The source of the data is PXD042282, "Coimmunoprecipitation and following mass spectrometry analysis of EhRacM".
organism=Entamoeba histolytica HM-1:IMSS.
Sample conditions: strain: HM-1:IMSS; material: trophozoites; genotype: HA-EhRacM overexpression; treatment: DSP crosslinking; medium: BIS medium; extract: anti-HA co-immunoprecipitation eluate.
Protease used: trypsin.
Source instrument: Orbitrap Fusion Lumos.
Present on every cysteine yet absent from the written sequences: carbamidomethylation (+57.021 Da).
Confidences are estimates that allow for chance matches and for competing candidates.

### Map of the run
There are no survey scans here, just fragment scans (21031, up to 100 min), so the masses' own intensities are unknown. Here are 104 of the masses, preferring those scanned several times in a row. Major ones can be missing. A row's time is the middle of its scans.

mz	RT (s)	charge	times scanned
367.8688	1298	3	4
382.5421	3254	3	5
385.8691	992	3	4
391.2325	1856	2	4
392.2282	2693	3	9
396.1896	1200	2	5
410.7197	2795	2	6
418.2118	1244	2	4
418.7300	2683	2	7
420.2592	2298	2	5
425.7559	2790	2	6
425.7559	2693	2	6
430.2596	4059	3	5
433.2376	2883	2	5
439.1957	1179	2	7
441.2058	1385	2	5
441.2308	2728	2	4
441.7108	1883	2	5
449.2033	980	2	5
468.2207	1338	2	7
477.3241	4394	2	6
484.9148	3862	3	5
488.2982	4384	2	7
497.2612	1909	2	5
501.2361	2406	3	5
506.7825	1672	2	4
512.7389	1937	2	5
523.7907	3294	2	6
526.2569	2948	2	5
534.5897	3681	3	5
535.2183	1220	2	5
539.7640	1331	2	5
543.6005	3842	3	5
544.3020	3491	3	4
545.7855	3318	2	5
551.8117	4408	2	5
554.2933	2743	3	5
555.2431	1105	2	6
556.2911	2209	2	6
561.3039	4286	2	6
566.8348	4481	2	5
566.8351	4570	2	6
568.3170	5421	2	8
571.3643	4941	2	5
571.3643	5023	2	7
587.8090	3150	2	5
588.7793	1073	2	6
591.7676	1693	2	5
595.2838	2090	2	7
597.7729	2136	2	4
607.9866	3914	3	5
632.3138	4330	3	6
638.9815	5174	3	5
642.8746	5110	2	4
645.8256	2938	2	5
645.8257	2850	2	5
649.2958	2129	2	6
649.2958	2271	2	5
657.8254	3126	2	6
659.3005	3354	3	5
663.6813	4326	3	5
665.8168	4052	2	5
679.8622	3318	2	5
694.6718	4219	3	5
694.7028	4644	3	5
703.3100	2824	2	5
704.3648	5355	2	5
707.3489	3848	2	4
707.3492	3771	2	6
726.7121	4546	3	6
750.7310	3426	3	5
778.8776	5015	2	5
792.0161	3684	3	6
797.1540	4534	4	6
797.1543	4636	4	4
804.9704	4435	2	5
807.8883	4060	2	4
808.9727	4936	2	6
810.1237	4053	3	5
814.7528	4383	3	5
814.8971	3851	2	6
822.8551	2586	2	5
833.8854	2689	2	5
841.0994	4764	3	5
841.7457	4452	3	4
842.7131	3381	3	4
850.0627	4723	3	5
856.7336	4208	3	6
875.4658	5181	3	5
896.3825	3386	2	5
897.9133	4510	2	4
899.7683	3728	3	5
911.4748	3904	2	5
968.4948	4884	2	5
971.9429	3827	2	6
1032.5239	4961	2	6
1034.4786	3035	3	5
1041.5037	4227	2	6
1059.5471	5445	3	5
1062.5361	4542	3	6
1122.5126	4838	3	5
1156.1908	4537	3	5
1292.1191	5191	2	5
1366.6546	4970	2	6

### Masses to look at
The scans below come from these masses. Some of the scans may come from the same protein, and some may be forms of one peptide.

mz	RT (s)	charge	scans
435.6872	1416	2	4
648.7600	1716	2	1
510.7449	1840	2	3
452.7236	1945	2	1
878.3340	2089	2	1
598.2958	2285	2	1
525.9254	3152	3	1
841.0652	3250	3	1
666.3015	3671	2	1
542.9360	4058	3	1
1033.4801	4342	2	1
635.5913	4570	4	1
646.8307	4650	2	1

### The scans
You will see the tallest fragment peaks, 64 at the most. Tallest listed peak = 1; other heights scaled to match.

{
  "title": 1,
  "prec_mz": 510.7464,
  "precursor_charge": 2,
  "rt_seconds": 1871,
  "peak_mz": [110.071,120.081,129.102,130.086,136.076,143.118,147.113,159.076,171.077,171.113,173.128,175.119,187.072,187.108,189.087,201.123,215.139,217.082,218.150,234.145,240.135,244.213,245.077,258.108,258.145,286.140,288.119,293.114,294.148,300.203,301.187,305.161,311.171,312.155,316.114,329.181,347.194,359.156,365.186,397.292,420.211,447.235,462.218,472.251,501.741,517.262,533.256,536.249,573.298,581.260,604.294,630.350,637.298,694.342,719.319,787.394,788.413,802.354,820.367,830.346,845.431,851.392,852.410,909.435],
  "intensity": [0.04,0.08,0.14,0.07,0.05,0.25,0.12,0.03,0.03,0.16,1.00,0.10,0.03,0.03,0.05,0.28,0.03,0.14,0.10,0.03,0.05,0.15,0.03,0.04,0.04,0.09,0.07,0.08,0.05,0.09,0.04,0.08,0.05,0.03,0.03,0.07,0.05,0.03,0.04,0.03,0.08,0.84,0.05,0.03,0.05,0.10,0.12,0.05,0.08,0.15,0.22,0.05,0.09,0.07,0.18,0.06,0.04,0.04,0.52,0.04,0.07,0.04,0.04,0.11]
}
Ion assignments:
147.11: y1
218.15: y2
347.19: y3
462.22: y4
533.26: y5
604.29: y6
719.32: y7
820.37: y8
201.12: b2
129.10: y1-H2O
130.09: y1-NH3
329.18: y3-H2O
802.35: y8-H2O
173.13: a2
501.74: precursor-H2O++
159.08: int DA-CO
187.07: int DA
189.09: int TD-CO
215.14: int LT
217.08: int TD
245.08: int DE
258.11: int DAA
288.12: int TDA
316.11: int ADE
359.16: int TDAA
Suggested sequence: SLTDAADEAK (prob. 99%)
Protein: Receptor protein kinase, putative (EHI_037140, C4M7N9)
Probably mixed in: GIDVTGGM[Oxidation]AGK [z=2] - b2 171.11, b3 286.14, y6 536.25, y7 637.30, y9 851.39

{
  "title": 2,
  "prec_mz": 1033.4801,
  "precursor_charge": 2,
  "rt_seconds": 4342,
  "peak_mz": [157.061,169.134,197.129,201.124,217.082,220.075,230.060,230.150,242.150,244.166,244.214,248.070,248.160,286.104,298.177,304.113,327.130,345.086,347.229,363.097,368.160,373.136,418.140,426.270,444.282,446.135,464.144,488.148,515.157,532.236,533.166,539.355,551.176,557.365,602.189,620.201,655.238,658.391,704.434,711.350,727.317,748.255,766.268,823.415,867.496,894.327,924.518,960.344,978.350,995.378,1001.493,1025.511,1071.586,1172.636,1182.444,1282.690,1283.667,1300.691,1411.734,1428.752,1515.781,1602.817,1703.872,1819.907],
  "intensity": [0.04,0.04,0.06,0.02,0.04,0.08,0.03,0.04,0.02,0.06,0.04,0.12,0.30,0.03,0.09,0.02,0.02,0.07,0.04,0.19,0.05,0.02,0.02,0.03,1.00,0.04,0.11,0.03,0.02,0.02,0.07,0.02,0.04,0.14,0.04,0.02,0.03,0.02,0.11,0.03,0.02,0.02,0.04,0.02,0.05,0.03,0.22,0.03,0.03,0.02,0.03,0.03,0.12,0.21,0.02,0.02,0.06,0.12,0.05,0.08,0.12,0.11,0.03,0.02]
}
Ion assignments:
248.16: y2
347.23: y3
444.28: y4
557.37: y5
704.43: y6
867.50: y7
924.52: y8
1071.59: y9
1172.64: y10
1300.69: y11
1428.75: y12
1515.78: y13
1602.82: y14
1703.87: y15
248.07: b2
363.10: b3
464.14: b4
551.18: b5
766.27: b7
894.33: b8
995.38: b9
230.15: y2-H2O
426.27: y4-H2O
539.36: y5-H2O
1282.69: y11-H2O
1283.67: y11-NH3
1411.73: y12-NH3
230.06: b2-H2O
345.09: b3-H2O
446.14: b4-H2O
533.17: b5-H2O
620.20: b6-H2O
748.26: b7-H2O
978.35: b9-NH3
1182.44: b11-NH3
220.08: a2
169.13: int PV-CO
197.13: int PV
201.12: int VT
217.08: int DT
286.10: int SDT-H2O
298.18: int PVT
304.11: int SDT
368.16: int FGY
Suggested sequence: CSDTSSQQTFGYFLPVTK (prob. 99%)
Protein: Receptor protein kinase, putative (EHI_037140, C4M7N9)

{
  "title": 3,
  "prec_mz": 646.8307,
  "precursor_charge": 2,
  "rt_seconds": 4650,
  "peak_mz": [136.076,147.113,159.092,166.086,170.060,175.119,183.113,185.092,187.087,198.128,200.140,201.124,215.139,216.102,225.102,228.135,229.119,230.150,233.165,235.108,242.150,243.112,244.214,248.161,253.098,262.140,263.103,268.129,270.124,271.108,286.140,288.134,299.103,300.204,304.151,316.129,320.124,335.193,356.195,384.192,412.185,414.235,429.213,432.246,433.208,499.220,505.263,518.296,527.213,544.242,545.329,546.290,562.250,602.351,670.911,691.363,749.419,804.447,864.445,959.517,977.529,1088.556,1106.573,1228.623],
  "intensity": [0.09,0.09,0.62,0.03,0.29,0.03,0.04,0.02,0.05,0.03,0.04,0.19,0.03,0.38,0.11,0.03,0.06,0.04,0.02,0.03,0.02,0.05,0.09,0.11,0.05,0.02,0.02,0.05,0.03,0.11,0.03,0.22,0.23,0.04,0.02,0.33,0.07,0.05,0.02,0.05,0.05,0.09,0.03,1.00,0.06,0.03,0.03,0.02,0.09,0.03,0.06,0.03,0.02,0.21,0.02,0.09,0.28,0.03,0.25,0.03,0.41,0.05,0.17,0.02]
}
Ion assignments:
147.11: y1
248.16: y2
335.19: y3
432.25: y4
545.33: y5
602.35: y6
749.42: y7
864.45: y8
977.53: y9
1106.57: y10
316.13: b2
429.21: b3
544.24: b4
230.15: y2-H2O
414.24: y4-H2O
959.52: y9-H2O
1088.56: y10-H2O
288.13: a2
185.09: int PS
201.12: int LD-CO
229.12: int LD
235.11: int DF-CO
263.10: int DF
268.13: int PST-H2O
286.14: int PST
320.12: int DFG
433.21: int LDFG
159.09: W immonium
Suggested sequence: WELDFGLPSTK (prob. 99%)
Protein: Receptor protein kinase, putative (EHI_037140, C4M7N9)

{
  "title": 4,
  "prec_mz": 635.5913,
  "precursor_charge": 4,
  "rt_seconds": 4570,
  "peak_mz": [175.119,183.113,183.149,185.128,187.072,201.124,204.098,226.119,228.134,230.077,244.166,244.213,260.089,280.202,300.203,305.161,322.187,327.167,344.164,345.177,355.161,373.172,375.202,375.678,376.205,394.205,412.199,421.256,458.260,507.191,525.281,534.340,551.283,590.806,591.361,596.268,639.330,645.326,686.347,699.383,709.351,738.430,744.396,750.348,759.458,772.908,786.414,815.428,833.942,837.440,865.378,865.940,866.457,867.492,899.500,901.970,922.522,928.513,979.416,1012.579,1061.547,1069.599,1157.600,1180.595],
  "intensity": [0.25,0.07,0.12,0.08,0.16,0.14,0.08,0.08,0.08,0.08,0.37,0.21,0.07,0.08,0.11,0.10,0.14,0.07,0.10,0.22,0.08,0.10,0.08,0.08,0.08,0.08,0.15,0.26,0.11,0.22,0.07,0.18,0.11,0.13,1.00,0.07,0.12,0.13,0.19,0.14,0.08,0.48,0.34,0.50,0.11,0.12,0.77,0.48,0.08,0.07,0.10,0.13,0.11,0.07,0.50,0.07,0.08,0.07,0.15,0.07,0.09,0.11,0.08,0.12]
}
Ion assignments:
175.12: y1
322.19: y2
421.26: y3
534.34: y4
591.36: y5
738.43: y6
596.27: b5
709.35: b6
837.44: b7
1180.60: b10
590.81: b10++
394.21: b10+++
639.33: b11++
744.40: b13++
772.91: b14++
865.94: b16++
305.16: y2-NH3
201.12: a2
344.16: int PVM[Oxidation]
551.28: int PPIGEG
Suggested sequence: LDHTELKPVM[Oxidation]PPIGEGAFGLVFR (prob. 99%)
Protein: Receptor protein kinase, putative (EHI_037140, C4M7N9)

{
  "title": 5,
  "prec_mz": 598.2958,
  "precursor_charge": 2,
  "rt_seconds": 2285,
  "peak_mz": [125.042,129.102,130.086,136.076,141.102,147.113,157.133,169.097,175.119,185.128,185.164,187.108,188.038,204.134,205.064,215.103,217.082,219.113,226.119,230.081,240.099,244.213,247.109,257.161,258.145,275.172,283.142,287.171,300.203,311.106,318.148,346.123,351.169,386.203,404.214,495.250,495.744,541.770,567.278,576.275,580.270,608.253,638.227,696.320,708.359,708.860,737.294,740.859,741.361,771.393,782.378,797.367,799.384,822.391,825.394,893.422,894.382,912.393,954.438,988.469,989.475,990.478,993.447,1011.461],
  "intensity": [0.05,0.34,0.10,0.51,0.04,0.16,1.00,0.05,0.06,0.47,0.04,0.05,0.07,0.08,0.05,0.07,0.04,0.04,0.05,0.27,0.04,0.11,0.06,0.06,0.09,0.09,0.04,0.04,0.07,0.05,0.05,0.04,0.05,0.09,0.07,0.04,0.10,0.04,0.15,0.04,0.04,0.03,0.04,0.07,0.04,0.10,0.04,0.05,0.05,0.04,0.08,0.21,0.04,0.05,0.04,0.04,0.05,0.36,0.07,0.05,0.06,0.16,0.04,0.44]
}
Ion assignments:
147.11: y1
275.17: y2
404.21: y3
567.28: y4
696.32: y5
797.37: y6
912.39: y7
1011.46: y8
185.13: b2
129.10: y1-H2O
130.09: y1-NH3
257.16: y2-H2O
258.15: y2-NH3
386.20: y3-H2O
894.38: y7-H2O
993.45: y8-H2O
157.13: a2
187.11: int VD-CO
215.10: int VD
217.08: int DT
346.12: int DTE
136.08: Y immonium
Suggested sequence: AIVDTEYEQK (prob. 99%)
Protein: Receptor protein kinase, putative (EHI_037140, C4M7N9)

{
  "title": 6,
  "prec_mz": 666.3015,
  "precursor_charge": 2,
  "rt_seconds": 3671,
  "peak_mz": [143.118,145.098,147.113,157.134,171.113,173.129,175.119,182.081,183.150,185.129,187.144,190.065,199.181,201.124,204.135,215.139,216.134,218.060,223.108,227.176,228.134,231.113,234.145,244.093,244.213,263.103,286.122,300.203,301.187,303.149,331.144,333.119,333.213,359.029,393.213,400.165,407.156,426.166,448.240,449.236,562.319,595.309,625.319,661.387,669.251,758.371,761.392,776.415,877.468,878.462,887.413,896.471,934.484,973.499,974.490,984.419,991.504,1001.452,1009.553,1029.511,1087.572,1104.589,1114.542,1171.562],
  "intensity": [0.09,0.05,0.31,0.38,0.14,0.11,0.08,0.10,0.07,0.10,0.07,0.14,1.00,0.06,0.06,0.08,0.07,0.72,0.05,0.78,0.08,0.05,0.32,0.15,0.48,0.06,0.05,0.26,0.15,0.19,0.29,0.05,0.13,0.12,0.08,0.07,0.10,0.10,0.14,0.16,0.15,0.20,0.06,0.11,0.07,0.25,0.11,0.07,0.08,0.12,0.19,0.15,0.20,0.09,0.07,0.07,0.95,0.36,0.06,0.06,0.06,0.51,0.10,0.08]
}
Ion assignments:
147.11: y1
234.15: y2
333.21: y3
448.24: y4
595.31: y5
758.37: y6
887.41: y7
1001.45: y8
1114.54: y9
1171.56: y10
218.06: b2
331.14: b3
216.13: y2-H2O
190.07: a2
303.15: a3
407.16: int NEY
426.17: int YFD
Suggested sequence: CGINEYFDVSK (prob. 99%)
Protein: Receptor protein kinase, putative (EHI_037140, C4M7N9)

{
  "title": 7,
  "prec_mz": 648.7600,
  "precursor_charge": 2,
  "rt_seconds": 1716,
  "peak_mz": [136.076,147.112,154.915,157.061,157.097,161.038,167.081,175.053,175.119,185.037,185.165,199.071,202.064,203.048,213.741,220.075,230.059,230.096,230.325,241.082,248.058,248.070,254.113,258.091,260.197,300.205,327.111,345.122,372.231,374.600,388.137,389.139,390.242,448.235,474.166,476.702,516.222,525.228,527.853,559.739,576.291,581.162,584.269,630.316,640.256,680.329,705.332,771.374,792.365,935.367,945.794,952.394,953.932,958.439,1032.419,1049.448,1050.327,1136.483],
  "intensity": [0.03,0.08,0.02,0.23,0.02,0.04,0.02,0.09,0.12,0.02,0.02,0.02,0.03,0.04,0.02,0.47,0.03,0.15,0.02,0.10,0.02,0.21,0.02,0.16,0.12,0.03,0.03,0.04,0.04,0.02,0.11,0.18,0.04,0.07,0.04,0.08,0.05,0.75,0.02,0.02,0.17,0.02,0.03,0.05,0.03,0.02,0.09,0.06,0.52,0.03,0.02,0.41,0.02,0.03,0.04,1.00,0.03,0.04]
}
Ion assignments:
175.12: y1
448.24: y3
576.29: y4
705.33: y5
792.37: y6
952.39: y7
476.70: y7++
1049.45: y8
525.23: y8++
1136.48: y9
248.07: b2
345.12: b3
935.37: y7-NH3
1032.42: y8-NH3
516.22: y8-H2O++
559.74: y9-H2O++
230.06: b2-H2O
327.11: b3-H2O
220.08: a2
230.10: int PC-CO
258.09: int PC
474.17: int PCSE
Suggested sequence: CSPCSEQCLR (prob. 99%)
Protein: Receptor protein kinase, putative (EHI_037140, C4M7N9)

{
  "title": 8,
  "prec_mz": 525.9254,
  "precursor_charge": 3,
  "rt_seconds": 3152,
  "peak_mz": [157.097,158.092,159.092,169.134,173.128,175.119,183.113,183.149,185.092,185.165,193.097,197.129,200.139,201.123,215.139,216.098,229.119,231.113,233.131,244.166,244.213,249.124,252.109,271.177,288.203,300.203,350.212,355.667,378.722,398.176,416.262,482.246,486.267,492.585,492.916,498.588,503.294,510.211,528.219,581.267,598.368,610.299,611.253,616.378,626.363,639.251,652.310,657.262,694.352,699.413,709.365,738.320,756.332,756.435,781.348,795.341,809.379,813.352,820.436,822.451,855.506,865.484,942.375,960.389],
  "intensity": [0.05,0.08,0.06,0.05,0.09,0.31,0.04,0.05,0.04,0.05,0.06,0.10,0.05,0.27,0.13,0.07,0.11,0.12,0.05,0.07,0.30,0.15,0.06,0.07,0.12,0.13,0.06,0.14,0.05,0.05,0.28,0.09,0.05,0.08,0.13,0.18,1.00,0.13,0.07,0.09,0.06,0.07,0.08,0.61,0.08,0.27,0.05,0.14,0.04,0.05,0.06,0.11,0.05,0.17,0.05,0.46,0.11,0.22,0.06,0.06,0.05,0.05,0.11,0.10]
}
Ion assignments:
175.12: y1
288.20: y2
416.26: y3
503.29: y4
616.38: y5
820.44: y7
528.22: b4
657.26: b5
756.33: b6
813.35: b7
960.39: b8
158.09: y1-NH3
271.18: y2-NH3
486.27: y4-NH3
598.37: y5-H2O
699.41: y6-CH4SO
756.44: y7-CH4SO
855.51: y8-CH4SO
510.21: b4-H2O
639.25: b5-H2O
738.32: b6-H2O
795.34: b7-H2O
398.18: b7-H2O++
942.38: b8-H2O
249.12: a2
157.10: int VG
173.13: int LS-CO
183.11: int LS-H2O
201.12: int LS
216.10: int SQ
229.12: int EV
252.11: int NH
Suggested sequence: EFNHEVGM[Oxidation]LSQLR (prob. 99%)
Protein: Receptor protein kinase, putative (EHI_037140, C4M7N9)

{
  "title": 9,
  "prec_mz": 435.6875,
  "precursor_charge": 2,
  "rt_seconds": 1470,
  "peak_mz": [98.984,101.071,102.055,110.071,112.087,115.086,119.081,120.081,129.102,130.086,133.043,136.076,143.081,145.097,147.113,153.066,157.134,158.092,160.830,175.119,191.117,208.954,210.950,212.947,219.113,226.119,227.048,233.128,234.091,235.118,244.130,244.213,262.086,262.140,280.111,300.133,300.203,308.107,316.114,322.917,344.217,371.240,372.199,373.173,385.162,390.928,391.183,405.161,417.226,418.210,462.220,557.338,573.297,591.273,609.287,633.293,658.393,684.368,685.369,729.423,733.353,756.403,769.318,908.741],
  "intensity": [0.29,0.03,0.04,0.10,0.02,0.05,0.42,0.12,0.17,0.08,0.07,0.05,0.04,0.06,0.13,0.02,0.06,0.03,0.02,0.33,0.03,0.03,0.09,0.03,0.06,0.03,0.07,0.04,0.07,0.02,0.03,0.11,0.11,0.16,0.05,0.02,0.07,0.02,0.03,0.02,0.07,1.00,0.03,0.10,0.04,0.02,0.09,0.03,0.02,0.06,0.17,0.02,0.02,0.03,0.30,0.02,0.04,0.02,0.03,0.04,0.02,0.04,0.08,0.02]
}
Ion assignments:
147.11: y1
262.14: y2
391.18: y3
462.22: y4
609.29: y5
769.32: y6
385.16: y6++
262.09: b2
129.10: y1-H2O
130.09: y1-NH3
244.13: y2-H2O
373.17: y3-H2O
591.27: y5-H2O
234.09: a2
316.11: int AED
102.06: E immonium
120.08: F immonium
133.04: C(cam) immonium
Suggested sequence: TCFAEDK (prob. 99%)
Protein: Receptor protein kinase, putative (EHI_037140, C4M7N9)

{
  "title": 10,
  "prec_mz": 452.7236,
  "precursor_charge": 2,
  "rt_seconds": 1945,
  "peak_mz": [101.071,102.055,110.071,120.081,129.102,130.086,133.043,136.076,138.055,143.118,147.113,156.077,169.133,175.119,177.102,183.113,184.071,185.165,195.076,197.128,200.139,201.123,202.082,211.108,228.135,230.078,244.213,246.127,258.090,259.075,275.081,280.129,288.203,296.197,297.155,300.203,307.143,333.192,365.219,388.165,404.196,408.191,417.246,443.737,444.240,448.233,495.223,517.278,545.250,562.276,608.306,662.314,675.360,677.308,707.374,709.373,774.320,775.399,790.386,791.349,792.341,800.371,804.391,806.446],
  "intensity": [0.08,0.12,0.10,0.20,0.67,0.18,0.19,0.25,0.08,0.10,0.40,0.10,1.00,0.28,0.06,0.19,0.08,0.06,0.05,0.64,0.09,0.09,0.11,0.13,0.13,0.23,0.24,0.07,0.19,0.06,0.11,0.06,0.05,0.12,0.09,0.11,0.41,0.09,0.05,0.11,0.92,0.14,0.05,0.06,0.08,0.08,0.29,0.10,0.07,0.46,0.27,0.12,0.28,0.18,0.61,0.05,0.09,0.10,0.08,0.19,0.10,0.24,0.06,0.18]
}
Ion assignments:
147.11: y1
307.14: y2
404.20: y3
517.28: y4
677.31: y5
791.35: y6
228.14: b2
388.17: b3
129.10: y1-H2O
130.09: y1-NH3
774.32: y6-NH3
211.11: b2-NH3
200.14: a2
133.04: C(cam) immonium
Suggested sequence: LNCLPCK (prob. 99%)
Protein: Receptor protein kinase, putative (EHI_037140, C4M7N9)

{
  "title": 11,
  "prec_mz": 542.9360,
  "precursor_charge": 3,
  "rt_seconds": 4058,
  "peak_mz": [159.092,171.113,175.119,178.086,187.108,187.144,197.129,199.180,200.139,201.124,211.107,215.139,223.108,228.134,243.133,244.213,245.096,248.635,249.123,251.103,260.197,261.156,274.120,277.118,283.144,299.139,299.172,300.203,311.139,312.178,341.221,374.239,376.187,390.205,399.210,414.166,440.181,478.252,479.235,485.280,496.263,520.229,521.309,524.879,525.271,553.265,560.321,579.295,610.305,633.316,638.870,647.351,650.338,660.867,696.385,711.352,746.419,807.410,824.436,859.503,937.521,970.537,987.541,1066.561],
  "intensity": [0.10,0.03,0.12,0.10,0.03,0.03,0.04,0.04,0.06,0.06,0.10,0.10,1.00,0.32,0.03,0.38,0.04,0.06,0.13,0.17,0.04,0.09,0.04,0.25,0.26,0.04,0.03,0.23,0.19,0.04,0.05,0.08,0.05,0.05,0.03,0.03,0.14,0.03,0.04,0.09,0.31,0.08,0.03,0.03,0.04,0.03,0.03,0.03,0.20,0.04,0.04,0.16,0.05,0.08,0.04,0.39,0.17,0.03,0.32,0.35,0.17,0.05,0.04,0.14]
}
Ion assignments:
175.12: y1
312.18: y2
399.21: y3
496.26: y4
248.64: y4++
610.31: y5
711.35: y6
824.44: y7
937.52: y8
1066.56: y9
251.10: b2
414.17: b3
478.25: y4-H2O
479.24: y4-NH3
807.41: y7-NH3
525.27: y9-NH3++
223.11: a2
187.14: int LT-CO
197.13: int LT-H2O
215.14: int LT
243.13: int EI
249.12: int FE-CO
277.12: int FE
283.14: int YF-CO
311.14: int YF
390.21: int FEI
440.18: int YFE
553.27: int YFEI
Suggested sequence: SYYFEILTNPSHR (prob. 99%)
Protein: Receptor protein kinase, putative (EHI_037140, C4M7N9)
Probably mixed in: VQLVSWLNK [z=2] - b2 228.13, y2 261.16, b3 341.22, y3 374.24, y4 560.32, y5 647.35, y6 746.42, y7 859.50

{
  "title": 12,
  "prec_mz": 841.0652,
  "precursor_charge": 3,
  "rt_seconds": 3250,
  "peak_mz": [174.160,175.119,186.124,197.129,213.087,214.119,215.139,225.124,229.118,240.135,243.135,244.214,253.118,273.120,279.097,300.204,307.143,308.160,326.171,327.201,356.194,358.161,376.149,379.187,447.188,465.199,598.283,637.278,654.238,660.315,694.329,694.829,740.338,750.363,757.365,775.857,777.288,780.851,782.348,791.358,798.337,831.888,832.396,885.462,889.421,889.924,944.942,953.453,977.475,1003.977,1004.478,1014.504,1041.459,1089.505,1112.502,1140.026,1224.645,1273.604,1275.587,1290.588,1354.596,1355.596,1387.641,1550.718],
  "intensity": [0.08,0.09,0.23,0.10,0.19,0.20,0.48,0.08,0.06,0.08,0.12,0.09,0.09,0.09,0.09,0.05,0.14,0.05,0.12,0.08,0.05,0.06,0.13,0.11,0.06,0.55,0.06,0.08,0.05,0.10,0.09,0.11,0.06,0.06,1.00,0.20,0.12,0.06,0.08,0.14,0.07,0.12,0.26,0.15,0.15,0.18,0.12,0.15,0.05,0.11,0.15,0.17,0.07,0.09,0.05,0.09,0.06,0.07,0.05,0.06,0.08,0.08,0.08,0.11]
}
Ion assignments:
175.12: y1
660.32: y5
757.37: y6
379.19: y6++
885.46: y7
1014.50: y8
1273.60: y10
1387.64: y11
694.33: y11++
1550.72: y12
775.86: y12++
832.40: y13++
889.42: y14++
953.45: y15++
1003.98: y16++
1089.51: y18++
1140.03: y19++
243.14: b2
740.34: y6-NH3
944.94: y15-NH3++
225.12: b2-H2O
326.17: b3-H2O
598.28: b6-H2O
215.14: a2
229.12: int VE
273.12: int TGN
356.19: int QNI
694.83: y11++ M+1
889.92: y14++ M+1
1004.48: y16++ M+1
Suggested sequence: ELTGNTQNIYNCVEKPPECVR (prob. 99%)
Protein: Receptor protein kinase, putative (EHI_037140, C4M7N9)

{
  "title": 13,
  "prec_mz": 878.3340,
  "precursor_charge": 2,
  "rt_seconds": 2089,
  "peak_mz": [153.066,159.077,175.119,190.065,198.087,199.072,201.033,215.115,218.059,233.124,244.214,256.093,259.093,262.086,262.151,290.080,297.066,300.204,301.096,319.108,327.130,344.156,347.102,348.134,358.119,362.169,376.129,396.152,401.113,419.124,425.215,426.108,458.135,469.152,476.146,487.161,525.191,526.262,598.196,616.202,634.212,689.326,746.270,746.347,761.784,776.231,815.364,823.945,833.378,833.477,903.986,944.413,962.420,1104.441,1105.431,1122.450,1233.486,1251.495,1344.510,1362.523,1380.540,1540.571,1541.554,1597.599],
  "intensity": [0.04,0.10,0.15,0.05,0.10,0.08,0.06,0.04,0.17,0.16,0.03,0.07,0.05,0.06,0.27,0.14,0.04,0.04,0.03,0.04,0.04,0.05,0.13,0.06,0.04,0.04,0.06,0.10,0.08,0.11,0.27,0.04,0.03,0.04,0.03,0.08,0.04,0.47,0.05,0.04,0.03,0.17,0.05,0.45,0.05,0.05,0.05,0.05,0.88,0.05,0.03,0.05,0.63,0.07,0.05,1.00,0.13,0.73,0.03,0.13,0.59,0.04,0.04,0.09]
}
Ion assignments:
175.12: y1
262.15: y2
425.22: y3
526.26: y4
689.33: y5
746.35: y6
833.38: y7
962.42: y8
1122.45: y9
1251.50: y10
1380.54: y11
1540.57: y12
1597.60: y13
159.08: b2
376.13: b4
634.21: b6
815.36: y7-H2O
944.41: y8-H2O
1104.44: y9-H2O
1105.43: y9-NH3
1233.49: y10-H2O
1362.52: y11-H2O
761.78: y12-H2O++
198.09: b3-H2O
358.12: b4-H2O
487.16: b5-H2O
616.20: b6-H2O
776.23: b7-H2O
348.13: a4
190.07: int GC-CO
218.06: int GC
259.09: int EE
262.09: int CE-CO
290.08: int CE
301.10: int TGC-H2O
319.11: int TGC
347.10: int GCE
401.11: int CEE-H2O
419.12: int CEE
476.15: int GCEE
Suggested sequence: GTGCEECESGYTYSR (prob. 99%)
Protein: Receptor protein kinase, putative (EHI_037140, C4M7N9)

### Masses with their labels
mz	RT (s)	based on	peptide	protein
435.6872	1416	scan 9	TCFAEDK	Receptor protein kinase, putative (C4M7N9)
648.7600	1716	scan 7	CSPCSEQCLR	Receptor protein kinase, putative (C4M7N9)
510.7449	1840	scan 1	SLTDAADEAK	Receptor protein kinase, putative (C4M7N9)
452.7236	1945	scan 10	LNCLPCK	Receptor protein kinase, putative (C4M7N9)
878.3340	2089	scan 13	GTGCEECESGYTYSR	Receptor protein kinase, putative (C4M7N9)
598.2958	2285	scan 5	AIVDTEYEQK	Receptor protein kinase, putative (C4M7N9)
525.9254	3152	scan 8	EFNHEVGM[Oxidation]LSQLR	Receptor protein kinase, putative (C4M7N9)
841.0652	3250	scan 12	ELTGNTQNIYNCVEKPPECVR	Receptor protein kinase, putative (C4M7N9)
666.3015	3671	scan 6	CGINEYFDVSK	Receptor protein kinase, putative (C4M7N9)
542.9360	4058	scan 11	SYYFEILTNPSHR	Receptor protein kinase, putative (C4M7N9)
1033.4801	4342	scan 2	CSDTSSQQTFGYFLPVTK	Receptor protein kinase, putative (C4M7N9)
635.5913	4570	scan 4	LDHTELKPVM[Oxidation]PPIGEGAFGLVFR	Receptor protein kinase, putative (C4M7N9)
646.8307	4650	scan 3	WELDFGLPSTK	Receptor protein kinase, putative (C4M7N9)

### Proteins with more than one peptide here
- Scans 1, 2, 3, 4, 5, 6, 7, 8, 9, 10, 11, 12 and 13: 13 peptides of Receptor protein kinase, putative (EHI_037140, C4M7N9). These scans cover residues 39-45, 138-155, 216-225, 351-368, 419-439, 495-504, 601-615, 693-713, 723-735, 800-822 and 847-859 of its 1150 residues.